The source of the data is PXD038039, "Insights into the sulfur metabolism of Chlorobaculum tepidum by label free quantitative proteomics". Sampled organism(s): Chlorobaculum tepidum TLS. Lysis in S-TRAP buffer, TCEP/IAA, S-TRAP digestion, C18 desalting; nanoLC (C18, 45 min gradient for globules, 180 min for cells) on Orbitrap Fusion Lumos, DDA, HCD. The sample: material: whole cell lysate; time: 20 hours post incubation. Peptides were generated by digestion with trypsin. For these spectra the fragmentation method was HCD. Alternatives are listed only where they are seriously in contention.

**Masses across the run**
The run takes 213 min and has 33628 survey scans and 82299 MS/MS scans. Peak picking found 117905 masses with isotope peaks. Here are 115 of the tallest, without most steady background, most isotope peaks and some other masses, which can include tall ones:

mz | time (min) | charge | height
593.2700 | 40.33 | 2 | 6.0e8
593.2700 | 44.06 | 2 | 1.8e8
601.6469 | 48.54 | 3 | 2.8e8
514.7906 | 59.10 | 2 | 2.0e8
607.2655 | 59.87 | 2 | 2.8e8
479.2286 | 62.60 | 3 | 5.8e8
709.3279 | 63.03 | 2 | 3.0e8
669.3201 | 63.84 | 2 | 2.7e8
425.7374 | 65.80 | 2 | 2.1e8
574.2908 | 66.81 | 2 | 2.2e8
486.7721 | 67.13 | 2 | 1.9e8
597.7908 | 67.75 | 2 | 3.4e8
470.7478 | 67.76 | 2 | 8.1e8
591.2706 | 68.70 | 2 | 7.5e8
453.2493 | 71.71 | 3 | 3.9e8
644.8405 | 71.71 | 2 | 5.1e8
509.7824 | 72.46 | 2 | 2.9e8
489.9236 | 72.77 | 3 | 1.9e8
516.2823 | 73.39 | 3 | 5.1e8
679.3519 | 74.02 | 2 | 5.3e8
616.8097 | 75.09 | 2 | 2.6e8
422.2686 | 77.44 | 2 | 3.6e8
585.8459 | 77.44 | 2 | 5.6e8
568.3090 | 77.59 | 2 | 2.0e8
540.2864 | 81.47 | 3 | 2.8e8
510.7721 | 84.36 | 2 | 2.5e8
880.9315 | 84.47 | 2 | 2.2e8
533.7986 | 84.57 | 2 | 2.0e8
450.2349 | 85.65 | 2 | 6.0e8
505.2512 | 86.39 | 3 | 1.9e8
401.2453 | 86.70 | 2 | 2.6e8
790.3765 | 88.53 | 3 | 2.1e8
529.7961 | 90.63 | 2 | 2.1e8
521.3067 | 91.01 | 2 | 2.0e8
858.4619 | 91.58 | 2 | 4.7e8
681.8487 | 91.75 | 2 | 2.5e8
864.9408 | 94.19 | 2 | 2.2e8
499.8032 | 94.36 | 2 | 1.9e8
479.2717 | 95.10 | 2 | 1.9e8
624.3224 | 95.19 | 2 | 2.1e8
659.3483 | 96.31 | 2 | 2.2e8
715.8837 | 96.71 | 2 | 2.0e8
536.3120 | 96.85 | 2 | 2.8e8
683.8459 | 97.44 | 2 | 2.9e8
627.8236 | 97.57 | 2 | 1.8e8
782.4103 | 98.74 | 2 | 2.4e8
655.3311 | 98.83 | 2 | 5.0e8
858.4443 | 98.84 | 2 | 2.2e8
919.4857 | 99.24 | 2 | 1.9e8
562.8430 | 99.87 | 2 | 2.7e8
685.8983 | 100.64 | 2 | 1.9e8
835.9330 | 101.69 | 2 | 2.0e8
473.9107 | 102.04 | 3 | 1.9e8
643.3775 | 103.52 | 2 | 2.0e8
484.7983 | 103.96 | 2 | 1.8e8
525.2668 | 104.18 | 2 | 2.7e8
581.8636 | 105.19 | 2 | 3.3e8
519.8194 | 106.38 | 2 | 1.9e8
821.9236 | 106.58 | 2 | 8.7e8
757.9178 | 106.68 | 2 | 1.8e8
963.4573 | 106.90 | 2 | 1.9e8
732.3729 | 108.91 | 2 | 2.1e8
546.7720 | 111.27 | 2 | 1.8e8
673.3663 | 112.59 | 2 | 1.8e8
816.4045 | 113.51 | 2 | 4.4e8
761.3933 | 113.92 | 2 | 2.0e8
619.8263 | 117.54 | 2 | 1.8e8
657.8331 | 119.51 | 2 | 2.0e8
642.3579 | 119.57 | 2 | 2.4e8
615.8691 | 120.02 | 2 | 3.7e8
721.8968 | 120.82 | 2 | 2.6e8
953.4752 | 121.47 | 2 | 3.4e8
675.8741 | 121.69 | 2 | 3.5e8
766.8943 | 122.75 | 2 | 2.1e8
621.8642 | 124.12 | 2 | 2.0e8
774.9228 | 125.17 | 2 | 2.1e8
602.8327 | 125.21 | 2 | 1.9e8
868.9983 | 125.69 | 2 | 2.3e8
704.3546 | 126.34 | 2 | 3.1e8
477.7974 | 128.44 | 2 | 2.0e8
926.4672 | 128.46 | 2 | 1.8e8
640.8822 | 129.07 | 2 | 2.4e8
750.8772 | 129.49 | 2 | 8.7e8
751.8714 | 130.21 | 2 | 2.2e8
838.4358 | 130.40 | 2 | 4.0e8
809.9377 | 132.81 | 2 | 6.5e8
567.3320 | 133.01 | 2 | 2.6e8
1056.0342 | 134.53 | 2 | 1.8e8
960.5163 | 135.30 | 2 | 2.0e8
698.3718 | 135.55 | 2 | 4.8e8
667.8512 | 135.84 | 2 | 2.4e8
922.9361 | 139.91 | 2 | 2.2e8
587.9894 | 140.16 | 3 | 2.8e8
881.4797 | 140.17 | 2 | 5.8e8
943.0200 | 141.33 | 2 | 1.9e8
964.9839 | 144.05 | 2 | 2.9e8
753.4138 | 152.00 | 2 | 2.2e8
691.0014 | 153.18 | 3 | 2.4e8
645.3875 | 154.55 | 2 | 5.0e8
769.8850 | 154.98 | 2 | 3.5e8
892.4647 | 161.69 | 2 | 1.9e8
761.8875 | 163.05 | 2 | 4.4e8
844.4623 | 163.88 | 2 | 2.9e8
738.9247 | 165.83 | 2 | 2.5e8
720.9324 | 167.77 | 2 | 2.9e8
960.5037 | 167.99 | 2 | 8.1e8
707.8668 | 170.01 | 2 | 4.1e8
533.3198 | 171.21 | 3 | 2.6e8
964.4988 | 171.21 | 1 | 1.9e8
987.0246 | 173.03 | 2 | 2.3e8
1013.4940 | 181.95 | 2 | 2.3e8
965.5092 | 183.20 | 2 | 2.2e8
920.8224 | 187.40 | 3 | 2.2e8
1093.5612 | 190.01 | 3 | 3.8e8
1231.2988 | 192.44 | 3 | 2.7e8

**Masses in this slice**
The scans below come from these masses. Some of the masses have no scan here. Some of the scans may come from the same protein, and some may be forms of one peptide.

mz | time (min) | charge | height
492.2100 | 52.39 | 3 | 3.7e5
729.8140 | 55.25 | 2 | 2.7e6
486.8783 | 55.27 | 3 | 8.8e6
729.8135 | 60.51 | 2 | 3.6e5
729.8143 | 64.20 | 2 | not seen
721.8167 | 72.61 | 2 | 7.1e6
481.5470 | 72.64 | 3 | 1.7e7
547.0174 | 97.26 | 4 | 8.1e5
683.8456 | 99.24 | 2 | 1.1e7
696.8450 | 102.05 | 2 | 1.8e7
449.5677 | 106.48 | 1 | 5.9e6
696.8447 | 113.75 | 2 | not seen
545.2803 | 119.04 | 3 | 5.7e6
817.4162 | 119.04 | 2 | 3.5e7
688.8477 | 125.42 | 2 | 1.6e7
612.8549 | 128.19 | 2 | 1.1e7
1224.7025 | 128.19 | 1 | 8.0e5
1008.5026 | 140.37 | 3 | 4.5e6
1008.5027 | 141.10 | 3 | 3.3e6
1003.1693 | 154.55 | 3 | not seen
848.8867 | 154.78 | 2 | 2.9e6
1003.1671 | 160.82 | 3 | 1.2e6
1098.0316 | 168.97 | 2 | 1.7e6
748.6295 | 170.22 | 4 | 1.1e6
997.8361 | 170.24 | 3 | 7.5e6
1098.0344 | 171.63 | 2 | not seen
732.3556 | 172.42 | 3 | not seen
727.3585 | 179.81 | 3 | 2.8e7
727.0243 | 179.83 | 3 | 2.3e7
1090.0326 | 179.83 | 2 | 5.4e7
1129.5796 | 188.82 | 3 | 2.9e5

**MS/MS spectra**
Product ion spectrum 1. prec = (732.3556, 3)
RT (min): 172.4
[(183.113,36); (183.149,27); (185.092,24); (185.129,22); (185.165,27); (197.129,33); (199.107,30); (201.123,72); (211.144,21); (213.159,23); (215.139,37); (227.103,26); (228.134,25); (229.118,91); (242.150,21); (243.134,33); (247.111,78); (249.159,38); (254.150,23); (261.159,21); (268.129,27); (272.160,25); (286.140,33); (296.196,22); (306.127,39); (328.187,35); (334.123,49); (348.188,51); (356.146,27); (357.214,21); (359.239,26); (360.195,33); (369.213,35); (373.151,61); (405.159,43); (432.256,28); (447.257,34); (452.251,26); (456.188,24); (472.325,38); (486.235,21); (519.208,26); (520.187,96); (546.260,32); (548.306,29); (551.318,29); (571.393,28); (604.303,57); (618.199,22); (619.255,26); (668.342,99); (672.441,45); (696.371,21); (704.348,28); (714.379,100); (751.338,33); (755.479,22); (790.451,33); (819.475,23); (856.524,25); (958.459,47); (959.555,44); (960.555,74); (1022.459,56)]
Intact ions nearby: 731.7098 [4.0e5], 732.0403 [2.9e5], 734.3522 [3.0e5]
Assignments: 432.256 y4; 604.303 y6; 751.338 y7; 1022.459 y10; 229.118 b2; 328.187 b3; 958.459 y10-CH4SO; 201.123 a2
Peptide: VEVITPEEYLGDVM[Oxidation]GDLSGR
Probability: 0.90

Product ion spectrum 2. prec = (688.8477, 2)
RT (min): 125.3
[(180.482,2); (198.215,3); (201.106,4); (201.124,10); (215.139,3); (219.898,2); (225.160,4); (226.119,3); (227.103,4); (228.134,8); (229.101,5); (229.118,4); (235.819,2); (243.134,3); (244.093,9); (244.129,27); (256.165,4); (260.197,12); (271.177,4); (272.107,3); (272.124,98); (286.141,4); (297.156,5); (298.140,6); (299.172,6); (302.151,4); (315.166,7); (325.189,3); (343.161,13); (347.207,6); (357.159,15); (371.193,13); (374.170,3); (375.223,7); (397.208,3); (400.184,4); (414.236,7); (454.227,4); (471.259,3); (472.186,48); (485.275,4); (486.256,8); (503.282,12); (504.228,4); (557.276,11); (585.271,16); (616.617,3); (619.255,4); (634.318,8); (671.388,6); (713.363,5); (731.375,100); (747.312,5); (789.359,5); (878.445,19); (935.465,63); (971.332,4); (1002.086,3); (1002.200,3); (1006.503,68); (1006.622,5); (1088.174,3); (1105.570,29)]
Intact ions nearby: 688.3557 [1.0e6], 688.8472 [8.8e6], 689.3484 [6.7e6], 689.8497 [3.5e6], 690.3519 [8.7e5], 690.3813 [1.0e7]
Assignments: 260.197 y2; 375.223 y3; 503.282 y4; 634.318 y5; 731.375 y6; 878.445 y7; 935.465 y8; 1006.503 y9; 1105.570 y10; 272.124 b3; 371.193 b4; 485.275 y4-H2O; 486.256 y4-NH3; 713.363 y6-H2O; 244.129 a3; 201.106 internal PM-CO; 201.124 internal DI-CO; 228.134 internal VAG; 229.101 internal PM; 229.118 internal DI; 244.093 internal QD; 256.165 internal GVV; 302.151 internal GFP; 357.159 internal PMQ; 472.186 internal PMQD; 504.228 internal FPMQ; 585.271 internal PMQDI
Peptide: DGVVAGFPMQDIK
Probability: 0.99

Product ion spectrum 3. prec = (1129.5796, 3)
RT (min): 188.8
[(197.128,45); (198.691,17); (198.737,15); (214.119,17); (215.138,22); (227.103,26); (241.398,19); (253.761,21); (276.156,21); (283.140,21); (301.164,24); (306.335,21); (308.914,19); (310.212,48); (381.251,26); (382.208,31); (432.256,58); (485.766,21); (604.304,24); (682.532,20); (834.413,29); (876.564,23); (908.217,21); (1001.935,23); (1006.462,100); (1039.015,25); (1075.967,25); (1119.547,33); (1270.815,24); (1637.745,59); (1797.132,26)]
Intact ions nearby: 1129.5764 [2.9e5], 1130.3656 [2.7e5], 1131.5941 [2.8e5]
Assignments: 432.256 y4; 604.304 y6; 834.413 y8; 1006.462 y10; 1119.547 y11; 1637.745 y15; 283.140 b3; 382.208 b4; 301.164 y3-H2O; 197.128 internal PV; 215.138 internal IT; 227.103 internal EP; 310.212 internal PVL
Peptide: ANPVLLEPIMKVEVITPEEYLGDVMGDLSGR with an M+2 precursor
Probability: 0.85
Alternatives: AN[Deamidated]PVLLEPIMKVEVITPEEYLGDVMGDLSGR with an M+1 precursor - 0.05

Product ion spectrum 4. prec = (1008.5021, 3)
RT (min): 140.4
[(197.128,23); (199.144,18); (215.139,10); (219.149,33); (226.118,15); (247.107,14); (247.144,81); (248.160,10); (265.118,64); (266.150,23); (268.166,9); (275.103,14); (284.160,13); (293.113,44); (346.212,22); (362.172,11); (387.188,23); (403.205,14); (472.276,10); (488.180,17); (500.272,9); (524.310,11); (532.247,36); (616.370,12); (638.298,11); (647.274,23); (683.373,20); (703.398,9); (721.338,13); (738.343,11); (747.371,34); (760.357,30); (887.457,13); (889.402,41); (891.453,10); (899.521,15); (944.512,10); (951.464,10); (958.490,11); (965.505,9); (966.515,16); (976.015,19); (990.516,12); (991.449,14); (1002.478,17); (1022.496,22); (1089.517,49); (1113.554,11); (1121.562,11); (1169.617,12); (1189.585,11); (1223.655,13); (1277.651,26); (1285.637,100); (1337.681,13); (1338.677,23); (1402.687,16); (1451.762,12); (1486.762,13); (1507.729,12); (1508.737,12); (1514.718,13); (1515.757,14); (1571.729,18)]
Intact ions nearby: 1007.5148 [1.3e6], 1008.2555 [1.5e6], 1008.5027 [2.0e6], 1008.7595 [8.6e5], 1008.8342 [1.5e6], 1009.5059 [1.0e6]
Assignments: 747.371 y6; 951.464 y8; 1022.496 y9; 1121.562 y10; 1277.651 y12; 293.113 b2; 1285.637 b12; 683.373 y6-CH4SO; 887.457 y8-CH4SO; 275.103 b2-H2O; 1338.677 b13-H2O; 265.118 a2; 268.166 internal PAV; 488.180 internal PM[Oxidation]QD
Peptide: EYIPAVNAGIQEAM[Oxidation]KDGVVAGFPM[Oxidation]QDIK
Probability: 0.90
Another precursor seems to contribute: VVENGQVTDKVVM[Oxidation]LSAEDEENKITVPVSIELDENNR, 4+, precursor 1008.00. Ions: 199.144 b2; 403.205 y3; 532.247 y4; 647.274 y5; 760.357 y6; 889.402 y7; 1002.478 y8; 1089.517 y9; 1169.617 b11

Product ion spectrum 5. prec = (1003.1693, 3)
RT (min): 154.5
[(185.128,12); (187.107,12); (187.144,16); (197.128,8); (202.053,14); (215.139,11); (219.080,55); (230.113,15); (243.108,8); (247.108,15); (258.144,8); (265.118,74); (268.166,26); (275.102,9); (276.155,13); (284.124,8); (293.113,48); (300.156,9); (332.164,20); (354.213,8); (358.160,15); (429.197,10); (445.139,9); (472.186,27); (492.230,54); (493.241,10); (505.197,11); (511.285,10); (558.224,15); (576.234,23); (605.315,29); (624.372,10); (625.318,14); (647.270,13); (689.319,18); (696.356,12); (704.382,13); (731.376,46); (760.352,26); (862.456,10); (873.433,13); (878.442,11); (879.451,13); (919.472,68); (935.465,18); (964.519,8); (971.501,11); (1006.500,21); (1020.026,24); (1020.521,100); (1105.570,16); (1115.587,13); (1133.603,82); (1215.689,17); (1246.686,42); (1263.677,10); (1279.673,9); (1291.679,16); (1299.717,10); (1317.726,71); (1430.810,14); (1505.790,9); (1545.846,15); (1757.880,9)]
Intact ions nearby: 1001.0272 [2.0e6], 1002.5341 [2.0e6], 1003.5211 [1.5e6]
Relative to scan 4, the neutral mass is about 16.00 Da lighter. Shared peaks include that scan's b2. Shifted by that mass: that scan's y6 to 731.376, y8 to 935.465, y9 to 1006.500, y10 to 1105.570.
Assignments: 731.376 y6; 878.442 y7; 935.465 y8; 1006.500 y9; 1105.570 y10; 293.113 b2; 275.102 b2-H2O; 265.118 a2
Peptide: EYIPAVNAGIQEAM[Oxidation]KDGVVAGFPMQDIK
Probability: 0.60
Another precursor seems to contribute: AM[Oxidation]LEDIAILTGGTVISEEK, 2+, precursor 1003.52. Ions: 219.080 b2; 276.155 y2; 332.164 b3; 492.230 y4; 576.234 b5; 605.315 y5; 689.319 b6; 704.382 y6; 760.352 b7; 862.456 y8; 873.433 b8; 919.472 y9; 1020.521 y10; 1133.603 y11; 1246.686 y12; 1317.726 y13; 1430.810 y14

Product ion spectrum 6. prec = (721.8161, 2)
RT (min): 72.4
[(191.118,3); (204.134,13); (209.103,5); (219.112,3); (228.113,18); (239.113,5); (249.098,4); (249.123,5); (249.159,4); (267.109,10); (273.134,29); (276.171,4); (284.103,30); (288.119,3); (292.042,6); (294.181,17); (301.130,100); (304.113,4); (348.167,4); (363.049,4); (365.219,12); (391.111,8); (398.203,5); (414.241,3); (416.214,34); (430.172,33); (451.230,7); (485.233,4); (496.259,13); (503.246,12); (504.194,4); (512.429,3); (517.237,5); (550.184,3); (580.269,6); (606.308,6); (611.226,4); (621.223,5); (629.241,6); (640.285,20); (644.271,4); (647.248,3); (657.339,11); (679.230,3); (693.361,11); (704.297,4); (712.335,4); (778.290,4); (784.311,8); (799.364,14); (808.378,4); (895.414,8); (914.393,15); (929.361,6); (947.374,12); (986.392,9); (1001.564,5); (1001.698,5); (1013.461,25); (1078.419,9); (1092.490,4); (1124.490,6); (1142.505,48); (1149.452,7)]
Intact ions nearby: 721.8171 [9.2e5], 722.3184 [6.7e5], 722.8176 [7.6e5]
Assignments: 294.181 y2; 365.219 y3; 496.259 y4; 712.335 y6; 799.364 y7; 914.393 y8; 1013.461 y9; 1142.505 y10; 640.285 y11^2; 301.130 b2; 430.172 b3; 644.271 b5; 947.374 b8; 1078.419 b9; 1149.452 b10; 276.171 y2-H2O; 1124.490 y10-H2O; 929.361 b8-H2O; 273.134 a2; 191.118 internal AF-CO; 219.112 internal AF; 239.113 internal HE-CO; 249.098 internal HE-H2O; 267.109 internal HE; 304.113 internal SSE
Peptide: YHEVDSSEMAFK
Probability: 0.99
Another precursor seems to contribute: GNDNM[Oxidation]SDLEFER, 2+, precursor 721.79. Ions: 451.230 y3; 580.269 y4; 693.361 y5; 808.378 y6; 895.414 y7

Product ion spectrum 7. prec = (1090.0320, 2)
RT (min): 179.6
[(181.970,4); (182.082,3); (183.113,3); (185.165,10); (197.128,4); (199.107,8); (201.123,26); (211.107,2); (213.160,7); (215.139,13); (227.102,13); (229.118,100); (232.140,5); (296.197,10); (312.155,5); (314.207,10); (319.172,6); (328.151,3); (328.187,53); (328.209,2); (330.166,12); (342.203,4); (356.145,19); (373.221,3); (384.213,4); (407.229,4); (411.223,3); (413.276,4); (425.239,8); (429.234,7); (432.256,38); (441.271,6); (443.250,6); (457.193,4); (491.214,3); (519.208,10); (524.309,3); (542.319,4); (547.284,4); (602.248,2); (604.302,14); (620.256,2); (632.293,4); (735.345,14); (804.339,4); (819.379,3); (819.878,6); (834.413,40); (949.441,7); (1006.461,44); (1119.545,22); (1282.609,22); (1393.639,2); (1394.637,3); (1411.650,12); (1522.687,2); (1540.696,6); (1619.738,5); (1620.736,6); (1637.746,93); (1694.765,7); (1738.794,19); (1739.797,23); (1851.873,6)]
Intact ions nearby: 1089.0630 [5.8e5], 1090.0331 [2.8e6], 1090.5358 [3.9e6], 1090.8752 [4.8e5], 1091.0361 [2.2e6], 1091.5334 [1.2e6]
Relative to scan 1, this peptide measures about 16.00 Da lighter. Recurring here: scan 1's b2, b3, y4 and y6. Moved by the same mass: scan 1's y7 to 735.345, y10 to 1006.461.
Assignments: 232.140 y2; 319.172 y3; 432.256 y4; 547.284 y5; 604.302 y6; 735.345 y7; 834.413 y8; 949.441 y9; 1006.461 y10; 1119.545 y11; 1282.609 y12; 1411.650 y13; 1540.696 y14; 1637.746 y15; 819.379 y15^2; 1738.794 y16; 1851.873 y17; 229.118 b2; 328.187 b3; 441.271 b4; 542.319 b5; 1393.639 y13-H2O; 1522.687 y14-H2O; 1619.738 y15-H2O; 211.107 b2-H2O; 524.309 b5-H2O; 201.123 a2; 413.276 a4; 185.165 internal VI-CO; 197.128 internal IT-H2O; 199.107 internal TP; 213.160 internal VI; 215.139 internal IT; 227.102 internal PE; 296.197 internal VIT-H2O; 314.207 internal VIT; 328.151 internal TPE; 342.203 internal EVI; 356.145 internal PEE; 443.250 internal EVIT; 457.193 internal TPEE; 519.208 internal PEEY; 632.293 internal PEEYL; 1394.637 y13-H2O isotope; 1620.736 y15-H2O isotope; 1739.797 y16 isotope
Peptide: VEVITPEEYLGDVMGDLSGR
Probability: 0.99

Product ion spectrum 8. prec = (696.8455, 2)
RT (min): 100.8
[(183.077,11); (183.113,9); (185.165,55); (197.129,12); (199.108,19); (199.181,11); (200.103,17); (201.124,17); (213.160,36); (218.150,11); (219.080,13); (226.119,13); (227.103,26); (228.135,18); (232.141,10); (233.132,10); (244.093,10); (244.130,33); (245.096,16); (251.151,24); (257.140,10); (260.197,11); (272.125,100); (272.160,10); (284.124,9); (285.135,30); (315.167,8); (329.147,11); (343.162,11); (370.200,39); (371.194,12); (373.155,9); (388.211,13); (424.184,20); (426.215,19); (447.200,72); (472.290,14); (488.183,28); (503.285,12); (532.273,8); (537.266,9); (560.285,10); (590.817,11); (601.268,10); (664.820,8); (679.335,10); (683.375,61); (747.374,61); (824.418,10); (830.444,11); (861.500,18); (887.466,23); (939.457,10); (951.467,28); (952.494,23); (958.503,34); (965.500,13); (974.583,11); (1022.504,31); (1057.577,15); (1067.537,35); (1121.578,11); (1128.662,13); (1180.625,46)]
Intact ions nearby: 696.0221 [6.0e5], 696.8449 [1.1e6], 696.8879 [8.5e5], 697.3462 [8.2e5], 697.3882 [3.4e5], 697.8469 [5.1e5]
Compared with scan 2, this peptide measures about 16.00 Da heavier. The peaks in common include that scan's b3, b4, y2 and y4. Shifted by that mass: that scan's y6 to 747.374, y8 to 951.467, y9 to 1022.504, y10 to 1121.578.
Assignments: 260.197 y2; 503.285 y4; 747.374 y6; 951.467 y8; 1022.504 y9; 1121.578 y10; 272.125 b3; 371.194 b4; 683.375 y6-CH4SO; 830.444 y7-CH4SO; 887.466 y8-CH4SO; 958.503 y9-CH4SO; 1057.577 y10-CH4SO; 244.130 a3; 228.135 internal VAG; 373.155 internal PM[Oxidation]Q; 488.183 internal PM[Oxidation]QD; 601.268 internal PM[Oxidation]QDI
Peptide: DGVVAGFPM[Oxidation]QDIK
Probability: 0.99

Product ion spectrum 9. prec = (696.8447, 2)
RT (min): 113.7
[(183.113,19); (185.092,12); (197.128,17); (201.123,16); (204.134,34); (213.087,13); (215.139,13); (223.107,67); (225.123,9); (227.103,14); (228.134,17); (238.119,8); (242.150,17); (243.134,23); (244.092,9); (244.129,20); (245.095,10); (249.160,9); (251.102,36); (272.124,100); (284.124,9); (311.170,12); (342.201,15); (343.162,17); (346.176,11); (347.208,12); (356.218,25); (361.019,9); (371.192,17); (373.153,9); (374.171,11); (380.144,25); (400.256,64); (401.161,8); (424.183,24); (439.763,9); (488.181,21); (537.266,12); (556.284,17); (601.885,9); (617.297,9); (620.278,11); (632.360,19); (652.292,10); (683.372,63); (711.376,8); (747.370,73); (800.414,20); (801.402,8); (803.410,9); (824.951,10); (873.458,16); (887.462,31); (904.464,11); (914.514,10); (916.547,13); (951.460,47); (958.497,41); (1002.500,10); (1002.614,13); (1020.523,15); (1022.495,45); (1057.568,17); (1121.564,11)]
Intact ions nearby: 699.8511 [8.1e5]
Same precursor as scan 8, but 13 min later. The peaks in common include that scan's b3, b4, y6, y8, y9 and y10.
Assignments: 747.370 y6; 951.460 y8; 1022.495 y9; 1121.564 y10; 272.124 b3; 371.192 b4; 683.372 y6-CH4SO; 887.462 y8-CH4SO; 958.497 y9-CH4SO; 1057.568 y10-CH4SO; 244.129 a3; 228.134 internal VAG; 373.153 internal PM[Oxidation]Q; 488.181 internal PM[Oxidation]QD
Peptide: DGVVAGFPM[Oxidation]QDIK
Probability: 0.90

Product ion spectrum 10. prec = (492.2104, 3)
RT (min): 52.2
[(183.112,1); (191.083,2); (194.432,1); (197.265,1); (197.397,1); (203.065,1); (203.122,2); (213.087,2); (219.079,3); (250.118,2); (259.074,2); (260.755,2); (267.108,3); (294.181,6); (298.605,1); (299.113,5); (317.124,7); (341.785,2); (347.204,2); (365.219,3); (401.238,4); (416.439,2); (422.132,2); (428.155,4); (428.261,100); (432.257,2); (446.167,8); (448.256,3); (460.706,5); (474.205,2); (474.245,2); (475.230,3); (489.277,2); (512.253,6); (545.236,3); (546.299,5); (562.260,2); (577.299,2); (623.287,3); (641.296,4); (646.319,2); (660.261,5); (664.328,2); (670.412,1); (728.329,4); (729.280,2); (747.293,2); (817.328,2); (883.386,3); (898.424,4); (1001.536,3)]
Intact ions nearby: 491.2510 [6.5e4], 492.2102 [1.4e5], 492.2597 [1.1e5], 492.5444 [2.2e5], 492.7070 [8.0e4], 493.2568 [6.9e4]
Assignments: 294.181 y2; 365.219 y3; 183.112 y3^2; 512.253 y4; 641.296 y5; 728.329 y6; 317.124 b2; 446.167 b3; 545.236 b4; 660.261 b5; 747.293 b6; 448.256 y4-CH4SO; 577.299 y5-CH4SO; 623.287 y5-H2O; 664.328 y6-CH4SO; 299.113 b2-H2O; 428.155 b3-H2O; 729.280 b6-H2O
Peptide: YH[Oxidation]EVDSSEM[Oxidation]AFK
Probability: 0.75

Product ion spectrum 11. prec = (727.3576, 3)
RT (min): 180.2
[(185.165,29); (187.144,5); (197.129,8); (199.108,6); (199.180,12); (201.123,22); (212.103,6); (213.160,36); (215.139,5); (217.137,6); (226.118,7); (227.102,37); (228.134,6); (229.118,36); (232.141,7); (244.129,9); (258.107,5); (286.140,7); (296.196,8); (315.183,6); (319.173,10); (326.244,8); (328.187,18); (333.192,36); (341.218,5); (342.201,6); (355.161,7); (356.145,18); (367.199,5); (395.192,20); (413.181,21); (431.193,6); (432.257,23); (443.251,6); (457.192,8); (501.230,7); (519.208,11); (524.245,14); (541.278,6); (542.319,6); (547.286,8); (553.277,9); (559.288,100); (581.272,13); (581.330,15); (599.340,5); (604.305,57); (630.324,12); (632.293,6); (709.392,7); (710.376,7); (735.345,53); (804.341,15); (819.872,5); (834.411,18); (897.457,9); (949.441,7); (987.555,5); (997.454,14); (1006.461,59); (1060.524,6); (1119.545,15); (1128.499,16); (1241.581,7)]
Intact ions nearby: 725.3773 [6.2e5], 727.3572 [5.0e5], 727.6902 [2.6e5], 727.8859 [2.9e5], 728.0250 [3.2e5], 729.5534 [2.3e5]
Assignments: 232.141 y2; 319.173 y3; 432.257 y4; 547.286 y5; 604.305 y6; 735.345 y7; 834.411 y8; 949.441 y9; 1006.461 y10; 1119.545 y11; 229.118 b2; 328.187 b3; 542.319 b5; 897.457 b8; 1060.524 b9; 201.123 a2; 286.140 internal LGD; 342.201 internal EVI; 356.145 internal PEE; 443.251 internal EVIT; 457.192 internal TPEE; 519.208 internal PEEY; 632.293 internal PEEYL
Peptide: VEVITPEEYLGDVMGDLSGR with an M+1 precursor
Probability: 0.99

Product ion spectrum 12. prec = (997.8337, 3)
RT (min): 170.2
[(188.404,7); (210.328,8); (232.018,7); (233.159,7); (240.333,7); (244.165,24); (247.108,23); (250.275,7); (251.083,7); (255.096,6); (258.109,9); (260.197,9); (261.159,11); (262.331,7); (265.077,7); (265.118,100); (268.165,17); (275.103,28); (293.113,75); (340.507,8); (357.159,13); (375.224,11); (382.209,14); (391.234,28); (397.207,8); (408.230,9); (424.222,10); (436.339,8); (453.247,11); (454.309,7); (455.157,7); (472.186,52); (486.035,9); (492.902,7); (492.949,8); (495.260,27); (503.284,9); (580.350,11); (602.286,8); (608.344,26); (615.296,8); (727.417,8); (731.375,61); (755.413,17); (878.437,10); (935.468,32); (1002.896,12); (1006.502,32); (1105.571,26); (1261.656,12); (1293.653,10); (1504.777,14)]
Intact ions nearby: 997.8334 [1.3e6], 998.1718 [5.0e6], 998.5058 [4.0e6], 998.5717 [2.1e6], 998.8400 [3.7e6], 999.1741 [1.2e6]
Compared with scan 2, this peptide measures about 1614.80 Da heavier. The peaks in common include scan 2's y2, y3, y4, y6, y7, y8, y9 and y10.
Assignments: 260.197 y2; 375.224 y3; 503.284 y4; 731.375 y6; 878.437 y7; 935.468 y8; 1006.502 y9; 1105.571 y10; 1261.656 y12; 1504.777 y14; 1293.653 y25^2; 293.113 b2; 275.103 b2-H2O; 265.118 a2; 258.109 internal QE; 268.165 internal PAV; 357.159 internal PMQ; 382.209 internal PAVN; 453.247 internal PAVNA; 472.186 internal PMQD
Peptide: EYIPAVNAGIQEAMKDGVVAGFPMQDIK
Probability: 0.90

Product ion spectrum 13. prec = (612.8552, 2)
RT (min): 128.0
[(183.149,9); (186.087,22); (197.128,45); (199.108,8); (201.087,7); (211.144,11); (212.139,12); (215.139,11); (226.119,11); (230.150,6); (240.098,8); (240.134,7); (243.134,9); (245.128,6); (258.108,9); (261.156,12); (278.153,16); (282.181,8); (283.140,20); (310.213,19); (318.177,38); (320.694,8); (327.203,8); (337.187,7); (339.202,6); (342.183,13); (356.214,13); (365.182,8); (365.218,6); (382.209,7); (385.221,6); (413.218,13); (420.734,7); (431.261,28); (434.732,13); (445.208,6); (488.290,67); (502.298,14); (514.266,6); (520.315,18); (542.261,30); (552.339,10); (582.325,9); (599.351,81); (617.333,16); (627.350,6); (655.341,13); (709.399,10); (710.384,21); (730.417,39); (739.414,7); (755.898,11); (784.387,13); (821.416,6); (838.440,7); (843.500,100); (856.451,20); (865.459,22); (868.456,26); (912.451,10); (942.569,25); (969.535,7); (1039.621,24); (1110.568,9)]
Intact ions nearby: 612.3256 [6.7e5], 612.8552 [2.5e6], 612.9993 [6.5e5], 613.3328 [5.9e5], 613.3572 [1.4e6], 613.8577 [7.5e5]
Assignments: 278.153 y2; 488.290 y4; 617.333 y5; 730.417 y6; 843.500 y7; 942.569 y8; 1039.621 y9; 520.315 y9^2; 186.087 b2; 283.140 b3; 382.209 b4; 365.182 b4-NH3; 310.213 internal PVL; 342.183 internal PIM; 552.339 internal PVLLE
Peptide: ANPVLLEPIMK
Probability: 0.99

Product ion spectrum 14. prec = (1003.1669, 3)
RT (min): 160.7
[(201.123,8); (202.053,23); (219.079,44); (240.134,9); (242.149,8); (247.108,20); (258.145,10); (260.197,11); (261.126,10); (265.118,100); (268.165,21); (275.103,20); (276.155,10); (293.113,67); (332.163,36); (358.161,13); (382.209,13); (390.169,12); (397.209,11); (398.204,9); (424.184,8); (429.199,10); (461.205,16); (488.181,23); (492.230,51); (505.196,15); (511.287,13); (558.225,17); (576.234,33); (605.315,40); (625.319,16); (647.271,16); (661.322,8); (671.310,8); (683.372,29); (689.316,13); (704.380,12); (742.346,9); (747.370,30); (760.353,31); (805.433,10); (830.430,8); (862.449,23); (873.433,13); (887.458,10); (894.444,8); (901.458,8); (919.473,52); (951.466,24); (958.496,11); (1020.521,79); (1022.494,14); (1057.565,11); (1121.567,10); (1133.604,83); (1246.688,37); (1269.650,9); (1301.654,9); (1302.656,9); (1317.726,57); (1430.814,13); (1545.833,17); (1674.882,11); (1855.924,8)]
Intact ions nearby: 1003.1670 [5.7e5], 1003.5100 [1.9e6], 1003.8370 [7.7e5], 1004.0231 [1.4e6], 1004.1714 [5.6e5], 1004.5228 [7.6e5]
Compared with scan 4, this peptide measures about 16.01 Da lighter. Recurring here: that scan's b2, y6, y8, y9 and y10.
Assignments: 260.197 y2; 747.370 y6; 894.444 y7; 951.466 y8; 1022.494 y9; 1121.567 y10; 1301.654 y25^2; 293.113 b2; 683.372 y6-CH4SO; 887.458 y8-CH4SO; 958.496 y9-CH4SO; 1057.565 y10-CH4SO; 1269.650 y25-CH4SO^2; 275.103 b2-H2O; 265.118 a2; 242.149 internal AGI; 268.165 internal PAV; 382.209 internal PAVN; 488.181 internal PM[Oxidation]QD
Peptide: EYIPAVNAGIQEAMKDGVVAGFPM[Oxidation]QDIK
Probability: 0.90
Another precursor seems to contribute: AM[Oxidation]LEDIAILTGGTVISEEK, 2+, precursor 1003.52. Ions: 219.079 b2; 276.155 y2; 332.163 b3; 461.205 b4; 492.230 y4; 576.234 b5; 605.315 y5; 689.316 b6; 704.380 y6; 760.353 b7; 805.433 y7; 862.449 y8; 919.473 y9; 1020.521 y10; 1133.604 y11; 1246.688 y12; 1302.656 b13; 1317.726 y13; 1430.814 y14; 1545.833 y15; 1674.882 y16

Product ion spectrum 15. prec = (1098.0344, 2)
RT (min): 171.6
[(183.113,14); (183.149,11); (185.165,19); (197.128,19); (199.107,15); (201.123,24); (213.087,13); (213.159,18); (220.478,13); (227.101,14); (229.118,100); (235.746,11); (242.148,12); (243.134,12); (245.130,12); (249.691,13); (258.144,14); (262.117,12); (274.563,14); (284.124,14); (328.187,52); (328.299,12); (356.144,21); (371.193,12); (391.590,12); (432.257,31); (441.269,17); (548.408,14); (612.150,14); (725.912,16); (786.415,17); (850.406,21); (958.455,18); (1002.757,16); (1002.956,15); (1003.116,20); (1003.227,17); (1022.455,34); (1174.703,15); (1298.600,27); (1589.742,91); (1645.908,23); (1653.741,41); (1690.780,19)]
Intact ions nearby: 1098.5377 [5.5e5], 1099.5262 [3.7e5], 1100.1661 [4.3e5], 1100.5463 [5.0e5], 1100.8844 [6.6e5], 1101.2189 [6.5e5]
The same neutral mass as scan 1, at another charge. The peaks in common include that scan's b2, b3, y4 and y10.
Assignments: 432.257 y4; 850.406 y8; 1022.455 y10; 1298.600 y12; 1653.741 y15; 229.118 b2; 328.187 b3; 441.269 b4; 958.455 y10-CH4SO; 1589.742 y15-CH4SO; 1690.780 y16-CH4SO; 201.123 a2; 258.144 internal LSG; 356.144 internal PEE
Peptide: VEVITPEEYLGDVM[Oxidation]GDLSGR
Probability: 0.90

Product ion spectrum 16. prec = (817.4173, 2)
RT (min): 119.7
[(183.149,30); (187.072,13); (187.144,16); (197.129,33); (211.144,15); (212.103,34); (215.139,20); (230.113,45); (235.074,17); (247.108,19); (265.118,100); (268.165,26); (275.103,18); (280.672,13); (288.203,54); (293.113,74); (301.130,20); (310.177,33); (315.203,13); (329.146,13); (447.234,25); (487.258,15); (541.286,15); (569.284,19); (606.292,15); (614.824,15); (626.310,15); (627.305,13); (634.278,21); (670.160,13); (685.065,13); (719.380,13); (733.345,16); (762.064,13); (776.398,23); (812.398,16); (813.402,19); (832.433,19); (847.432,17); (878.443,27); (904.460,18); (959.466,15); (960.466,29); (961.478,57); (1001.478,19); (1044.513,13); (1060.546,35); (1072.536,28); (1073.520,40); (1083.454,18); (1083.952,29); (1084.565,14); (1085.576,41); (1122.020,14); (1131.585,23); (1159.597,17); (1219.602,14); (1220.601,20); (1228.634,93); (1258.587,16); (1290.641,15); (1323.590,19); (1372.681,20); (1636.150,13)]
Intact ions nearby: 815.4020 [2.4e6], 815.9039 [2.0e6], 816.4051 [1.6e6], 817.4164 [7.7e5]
Assignments: 606.292 y5; 719.380 y6; 776.398 y7; 847.432 y8; 961.478 y9; 1060.546 y10; 1131.585 y11; 1228.634 y12; 614.824 y12^2; 293.113 b2; 275.103 b2-H2O; 265.118 a2; 268.165 internal PAV; 329.146 internal QEA
Peptide: EYIPAVNAGIQEAMK
Probability: 0.99

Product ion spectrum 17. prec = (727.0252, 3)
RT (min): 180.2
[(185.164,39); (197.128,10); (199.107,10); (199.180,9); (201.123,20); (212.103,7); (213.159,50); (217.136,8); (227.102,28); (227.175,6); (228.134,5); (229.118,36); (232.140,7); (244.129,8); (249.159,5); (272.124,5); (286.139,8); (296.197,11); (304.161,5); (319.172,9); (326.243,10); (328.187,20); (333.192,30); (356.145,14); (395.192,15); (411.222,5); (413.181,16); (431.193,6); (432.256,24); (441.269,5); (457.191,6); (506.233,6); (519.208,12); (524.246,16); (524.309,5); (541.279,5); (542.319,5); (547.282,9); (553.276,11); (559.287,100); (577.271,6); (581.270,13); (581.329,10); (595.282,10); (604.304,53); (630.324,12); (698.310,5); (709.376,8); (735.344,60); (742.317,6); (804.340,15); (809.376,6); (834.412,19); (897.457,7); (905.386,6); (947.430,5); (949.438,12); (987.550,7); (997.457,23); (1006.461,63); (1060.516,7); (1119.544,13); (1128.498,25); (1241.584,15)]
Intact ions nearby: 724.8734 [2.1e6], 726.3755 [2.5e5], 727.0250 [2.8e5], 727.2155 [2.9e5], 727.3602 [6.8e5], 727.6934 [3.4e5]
The same neutral mass as scan 7, in a different charge state. Shared peaks include that scan's y4, y5, y6, y7, y8, y9, y10 and y11.
Assignments: 232.140 y2; 319.172 y3; 432.256 y4; 547.282 y5; 604.304 y6; 735.344 y7; 834.412 y8; 949.438 y9; 1006.461 y10; 1119.544 y11; 229.118 b2; 328.187 b3; 441.269 b4; 542.319 b5; 897.457 b8; 1060.516 b9; 524.309 b5-H2O; 201.123 a2; 272.124 internal GDV; 286.139 internal LGD; 356.145 internal PEE; 457.191 internal TPEE; 519.208 internal PEEY
Peptide: VEVITPEEYLGDVMGDLSGR
Probability: 0.99

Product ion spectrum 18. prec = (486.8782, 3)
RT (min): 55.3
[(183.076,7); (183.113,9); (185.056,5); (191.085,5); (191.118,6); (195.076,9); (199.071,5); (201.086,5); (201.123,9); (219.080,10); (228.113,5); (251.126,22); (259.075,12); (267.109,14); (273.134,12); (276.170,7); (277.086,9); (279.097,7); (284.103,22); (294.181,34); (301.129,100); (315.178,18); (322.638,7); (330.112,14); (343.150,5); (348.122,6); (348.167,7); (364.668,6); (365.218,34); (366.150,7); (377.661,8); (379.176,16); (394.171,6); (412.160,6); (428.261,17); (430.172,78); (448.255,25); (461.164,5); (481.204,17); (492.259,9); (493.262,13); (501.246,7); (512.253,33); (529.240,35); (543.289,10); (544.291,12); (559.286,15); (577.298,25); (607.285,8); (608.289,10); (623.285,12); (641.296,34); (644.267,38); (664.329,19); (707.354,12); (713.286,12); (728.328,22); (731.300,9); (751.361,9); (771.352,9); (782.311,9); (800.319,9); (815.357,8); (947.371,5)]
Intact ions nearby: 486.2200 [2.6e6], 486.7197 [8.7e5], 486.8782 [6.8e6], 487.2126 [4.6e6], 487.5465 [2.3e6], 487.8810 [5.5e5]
Relative to scan 6, this peptide measures about 16.00 Da heavier. Recurring here: that scan's b2, b3, b5, b8, y2 and y3. Shifted by that mass: that scan's y4 to 512.253, y6 to 728.328, y7 to 815.357.
Assignments: 294.181 y2; 365.218 y3; 183.113 y3^2; 512.253 y4; 641.296 y5; 728.328 y6; 364.668 y6^2; 815.357 y7; 301.129 b2; 430.172 b3; 529.240 b4; 644.267 b5; 322.638 b5^2; 731.300 b6; 366.150 b6^2; 947.371 b8; 276.170 y2-H2O; 448.255 y4-CH4SO; 577.298 y5-CH4SO; 623.285 y5-H2O; 664.329 y6-CH4SO; 751.361 y7-CH4SO; 412.160 b3-H2O; 713.286 b6-H2O; 800.319 b7-H2O; 273.134 a2; 501.246 a4; 481.204 precursor-NH3^3; 191.085 internal M[Oxidation]A-CO; 219.080 internal M[Oxidation]A; 259.075 internal EM[Oxidation]-H2O; 267.109 internal HE; 277.086 internal EM[Oxidation]; 330.112 internal EM[Oxidation]A-H2O; 348.122 internal EM[Oxidation]A
Peptide: YHEVDSSEM[Oxidation]AFK
Probability: 0.99

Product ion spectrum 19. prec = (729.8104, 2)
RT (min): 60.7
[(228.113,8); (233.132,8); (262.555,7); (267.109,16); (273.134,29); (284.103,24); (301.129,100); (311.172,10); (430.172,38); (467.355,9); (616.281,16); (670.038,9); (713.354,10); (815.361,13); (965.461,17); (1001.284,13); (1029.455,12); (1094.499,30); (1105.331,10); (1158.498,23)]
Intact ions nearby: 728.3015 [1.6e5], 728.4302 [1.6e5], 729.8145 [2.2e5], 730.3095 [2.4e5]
Same neutral mass as scan 18, in a different charge state, but 5 min later. The peaks in common include that scan's b2, b3 and y7.
Assignments: 815.361 y7; 1029.455 y9; 1158.498 y10; 301.129 b2; 430.172 b3; 965.461 y9-CH4SO; 1094.499 y10-CH4SO; 273.134 a2; 267.109 internal HE
Peptide: YHEVDSSEM[Oxidation]AFK
Probability: 0.90

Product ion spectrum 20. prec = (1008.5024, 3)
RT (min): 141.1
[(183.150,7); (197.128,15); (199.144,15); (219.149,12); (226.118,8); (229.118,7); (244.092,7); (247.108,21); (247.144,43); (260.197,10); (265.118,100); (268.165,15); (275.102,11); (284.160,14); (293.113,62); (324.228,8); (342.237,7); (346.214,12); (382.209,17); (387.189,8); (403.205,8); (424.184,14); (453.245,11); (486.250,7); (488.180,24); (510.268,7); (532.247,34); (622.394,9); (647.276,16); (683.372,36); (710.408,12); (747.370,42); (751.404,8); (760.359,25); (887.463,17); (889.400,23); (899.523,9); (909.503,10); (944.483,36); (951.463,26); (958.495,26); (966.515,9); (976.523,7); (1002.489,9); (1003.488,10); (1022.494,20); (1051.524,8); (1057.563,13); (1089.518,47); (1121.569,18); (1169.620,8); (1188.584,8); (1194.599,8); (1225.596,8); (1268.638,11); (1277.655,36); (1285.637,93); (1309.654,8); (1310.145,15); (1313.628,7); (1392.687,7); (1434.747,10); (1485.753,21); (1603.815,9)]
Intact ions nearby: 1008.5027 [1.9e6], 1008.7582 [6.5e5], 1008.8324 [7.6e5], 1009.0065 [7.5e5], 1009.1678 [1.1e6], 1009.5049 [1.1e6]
Same precursor as scan 4. The peaks in common include scan 4's b2, b12, y6, y8, y9, y10 and y12.
Assignments: 260.197 y2; 747.370 y6; 951.463 y8; 1022.494 y9; 1121.569 y10; 1277.655 y12; 1392.687 y13; 1225.596 y23^2; 1309.654 y25^2; 293.113 b2; 1285.637 b12; 486.250 y4-NH3; 683.372 y6-CH4SO; 887.463 y8-CH4SO; 958.495 y9-CH4SO; 1057.563 y10-CH4SO; 1603.815 y15-CH4SO; 275.102 b2-H2O; 1268.638 b12-NH3; 265.118 a2; 1002.489 precursor-H2O^3; 268.165 internal PAV; 382.209 internal PAVN; 453.245 internal PAVNA; 488.180 internal PM[Oxidation]QD; 510.268 internal PAVNAG; 1310.145 y25^2 isotope
Peptide: EYIPAVNAGIQEAM[Oxidation]KDGVVAGFPM[Oxidation]QDIK
Probability: 0.90
Another precursor seems to contribute: VVENGQVTDKVVM[Oxidation]LSAEDEENKITVPVSIELDENNR, 4+, precursor 1008.00. Ions: 199.144 b2; 403.205 y3; 532.247 y4; 647.276 y5; 760.359 y6; 889.400 y7; 1089.518 y9; 1169.620 b11; 1188.584 y10; 1485.753 y13

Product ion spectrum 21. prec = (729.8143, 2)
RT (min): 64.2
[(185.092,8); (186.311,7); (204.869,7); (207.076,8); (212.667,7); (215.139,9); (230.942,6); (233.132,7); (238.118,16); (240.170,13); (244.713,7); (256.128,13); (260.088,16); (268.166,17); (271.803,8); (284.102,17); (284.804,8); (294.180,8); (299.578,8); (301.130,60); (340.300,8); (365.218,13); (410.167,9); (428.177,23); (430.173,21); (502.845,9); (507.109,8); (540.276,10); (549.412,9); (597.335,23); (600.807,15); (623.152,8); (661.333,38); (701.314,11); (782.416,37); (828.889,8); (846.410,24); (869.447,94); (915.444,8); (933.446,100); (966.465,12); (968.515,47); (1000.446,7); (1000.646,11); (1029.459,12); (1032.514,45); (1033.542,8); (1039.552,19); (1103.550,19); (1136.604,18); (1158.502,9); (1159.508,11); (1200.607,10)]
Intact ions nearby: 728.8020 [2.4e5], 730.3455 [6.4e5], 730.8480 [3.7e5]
The same neutral mass as scan 18, in a different charge state, but 9 min later. Shared peaks include scan 18's b2, b3, y2 and y3.
Assignments: 294.180 y2; 365.218 y3; 1029.459 y9; 1158.502 y10; 301.130 b2; 430.173 b3; 1159.508 y10 isotope
Peptide: YHEVDSSEM[Oxidation]AFK
Probability: 0.90
Another precursor seems to contribute: DGSPAVSGQPM[Oxidation]LER, 2+, precursor 730.34. Ions: 260.088 b3; 428.177 b5; 661.333 y5; 846.410 y7; 933.446 y8; 1032.514 y9; 1103.550 y10; 1200.607 y11

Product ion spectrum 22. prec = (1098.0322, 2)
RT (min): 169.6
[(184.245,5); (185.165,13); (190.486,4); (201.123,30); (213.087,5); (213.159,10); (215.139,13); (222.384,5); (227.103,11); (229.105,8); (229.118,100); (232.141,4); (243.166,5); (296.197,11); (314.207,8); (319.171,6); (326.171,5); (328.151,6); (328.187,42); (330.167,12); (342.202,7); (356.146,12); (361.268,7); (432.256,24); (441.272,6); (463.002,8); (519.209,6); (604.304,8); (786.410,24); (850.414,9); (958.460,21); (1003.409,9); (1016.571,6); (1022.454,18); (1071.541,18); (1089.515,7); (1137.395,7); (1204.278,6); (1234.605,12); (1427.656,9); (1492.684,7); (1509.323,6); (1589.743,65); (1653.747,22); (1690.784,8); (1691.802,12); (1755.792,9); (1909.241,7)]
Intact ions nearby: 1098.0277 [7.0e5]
Same precursor as scan 15, but 2 min earlier. Shared peaks include that scan's b2, b3, b4, y4, y8, y10 and y15.
Assignments: 232.141 y2; 319.171 y3; 432.256 y4; 604.304 y6; 850.414 y8; 1022.454 y10; 1427.656 y13; 1653.747 y15; 229.118 b2; 328.187 b3; 441.272 b4; 786.410 y8-CH4SO; 958.460 y10-CH4SO; 1071.541 y11-CH4SO; 1234.605 y12-CH4SO; 1492.684 y14-CH4SO; 1589.743 y15-CH4SO; 1690.784 y16-CH4SO; 201.123 a2; 1089.515 precursor-NH3^2; 185.165 internal VI-CO; 213.159 internal VI; 215.139 internal IT; 227.103 internal PE; 296.197 internal VIT-H2O; 314.207 internal VIT; 328.151 internal TPE; 342.202 internal EVI; 356.146 internal PEE; 519.209 internal PEEY; 1691.802 y16-CH4SO isotope
Peptide: VEVITPEEYLGDVM[Oxidation]GDLSGR
Probability: 0.99

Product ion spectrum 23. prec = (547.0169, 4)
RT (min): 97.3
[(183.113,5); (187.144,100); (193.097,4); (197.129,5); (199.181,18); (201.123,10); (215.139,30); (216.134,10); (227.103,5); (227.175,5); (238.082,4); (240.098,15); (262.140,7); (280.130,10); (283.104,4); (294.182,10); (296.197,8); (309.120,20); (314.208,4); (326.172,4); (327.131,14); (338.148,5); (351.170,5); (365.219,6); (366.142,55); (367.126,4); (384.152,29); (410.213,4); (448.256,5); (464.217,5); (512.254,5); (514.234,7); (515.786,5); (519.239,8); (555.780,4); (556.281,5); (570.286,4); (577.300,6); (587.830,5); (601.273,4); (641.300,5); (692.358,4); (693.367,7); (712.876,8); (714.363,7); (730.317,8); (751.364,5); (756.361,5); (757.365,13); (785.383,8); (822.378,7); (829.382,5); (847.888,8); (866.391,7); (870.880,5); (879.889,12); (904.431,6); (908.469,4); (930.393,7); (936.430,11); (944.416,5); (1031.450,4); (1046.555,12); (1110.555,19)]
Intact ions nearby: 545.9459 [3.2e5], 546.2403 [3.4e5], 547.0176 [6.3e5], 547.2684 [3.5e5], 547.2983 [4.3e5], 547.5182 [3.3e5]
Against scan 18, the neutral mass is about 726.43 Da heavier. The peaks in common include that scan's y2, y3, y3^2, y4 and y5.
Assignments: 294.182 y2; 365.219 y3; 183.113 y3^2; 512.254 y4; 641.300 y5; 930.393 y8; 822.378 y14^2; 879.889 y15^2; 936.430 y16^2; 201.123 b2; 314.208 b3; 448.256 y4-CH4SO; 577.300 y5-CH4SO; 751.364 y7-CH4SO; 866.391 y8-CH4SO; 847.888 y15-CH4SO^2; 870.880 y15-H2O^2; 904.431 y16-CH4SO^2; 296.197 b3-H2O; 570.286 b10-NH3^2
Peptide: VTLIDGKYHEVDSSEM[Oxidation]AFK
Probability: 0.99
Another precursor seems to contribute: TLVSKPEVGTIYM[Oxidation]GK, 3+, precursor 546.96. Ions: 215.139 b2; 351.170 y3; 514.234 y4; 785.383 y7; 1110.555 y10

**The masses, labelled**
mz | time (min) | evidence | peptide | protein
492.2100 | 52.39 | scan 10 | YH[Oxidation]EVDSSEM[Oxidation]AFK (uncertain) | fusA-1, if the peptide is right
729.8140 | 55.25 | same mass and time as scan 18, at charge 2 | YHEVDSSEM[Oxidation]AFK | fusA-1
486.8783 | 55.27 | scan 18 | YHEVDSSEM[Oxidation]AFK | fusA-1
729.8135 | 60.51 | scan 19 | YHEVDSSEM[Oxidation]AFK | fusA-1
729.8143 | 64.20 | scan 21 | YHEVDSSEM[Oxidation]AFK | fusA-1
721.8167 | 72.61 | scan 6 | YHEVDSSEMAFK | fusA-1
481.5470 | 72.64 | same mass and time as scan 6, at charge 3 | YHEVDSSEMAFK | fusA-1
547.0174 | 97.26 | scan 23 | VTLIDGKYHEVDSSEM[Oxidation]AFK | fusA-1
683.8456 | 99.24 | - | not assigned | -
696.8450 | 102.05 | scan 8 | DGVVAGFPM[Oxidation]QDIK | fusA-1
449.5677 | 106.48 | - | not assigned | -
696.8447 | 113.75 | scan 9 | DGVVAGFPM[Oxidation]QDIK | fusA-1
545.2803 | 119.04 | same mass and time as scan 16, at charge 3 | EYIPAVNAGIQEAMK | fusA-1
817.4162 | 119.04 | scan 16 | EYIPAVNAGIQEAMK | fusA-1
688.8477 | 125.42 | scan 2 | DGVVAGFPMQDIK | fusA-1
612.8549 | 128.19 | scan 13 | ANPVLLEPIMK | fusA-1
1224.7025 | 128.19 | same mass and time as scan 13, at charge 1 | ANPVLLEPIMK | fusA-1
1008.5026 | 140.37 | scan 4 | EYIPAVNAGIQEAM[Oxidation]KDGVVAGFPM[Oxidation]QDIK | fusA-1
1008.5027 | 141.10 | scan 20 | EYIPAVNAGIQEAM[Oxidation]KDGVVAGFPM[Oxidation]QDIK | fusA-1
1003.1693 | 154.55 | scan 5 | EYIPAVNAGIQEAM[Oxidation]KDGVVAGFPMQDIK (uncertain) | fusA-1, if the peptide is right
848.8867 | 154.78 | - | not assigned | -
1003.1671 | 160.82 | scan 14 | EYIPAVNAGIQEAMKDGVVAGFPM[Oxidation]QDIK | fusA-1
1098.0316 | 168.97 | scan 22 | VEVITPEEYLGDVM[Oxidation]GDLSGR | fusA-1
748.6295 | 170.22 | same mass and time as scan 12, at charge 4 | EYIPAVNAGIQEAMKDGVVAGFPMQDIK | fusA-1
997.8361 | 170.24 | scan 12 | EYIPAVNAGIQEAMKDGVVAGFPMQDIK | fusA-1
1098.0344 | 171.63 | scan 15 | VEVITPEEYLGDVM[Oxidation]GDLSGR | fusA-1
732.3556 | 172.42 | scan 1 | VEVITPEEYLGDVM[Oxidation]GDLSGR | fusA-1
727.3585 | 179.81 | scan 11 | VEVITPEEYLGDVMGDLSGR with an M+1 precursor | fusA-1
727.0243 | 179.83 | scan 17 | VEVITPEEYLGDVMGDLSGR | fusA-1
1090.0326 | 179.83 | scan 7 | VEVITPEEYLGDVMGDLSGR | fusA-1
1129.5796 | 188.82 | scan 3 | ANPVLLEPIMKVEVITPEEYLGDVMGDLSGR with an M+2 precursor | fusA-1

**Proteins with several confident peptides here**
- Scans 1, 2, 3, 4, 6, 7, 8, 9, 11, 12, 13, 14, 15, 16, 17, 18, 19, 20, 21, 22 and 23: 8 peptides of Elongation factor G (fusA-1, Q8KAG9). These scans cover residues 544-590 and 604-634 of its 704 residues. Scans 5 and 10 may belong here too.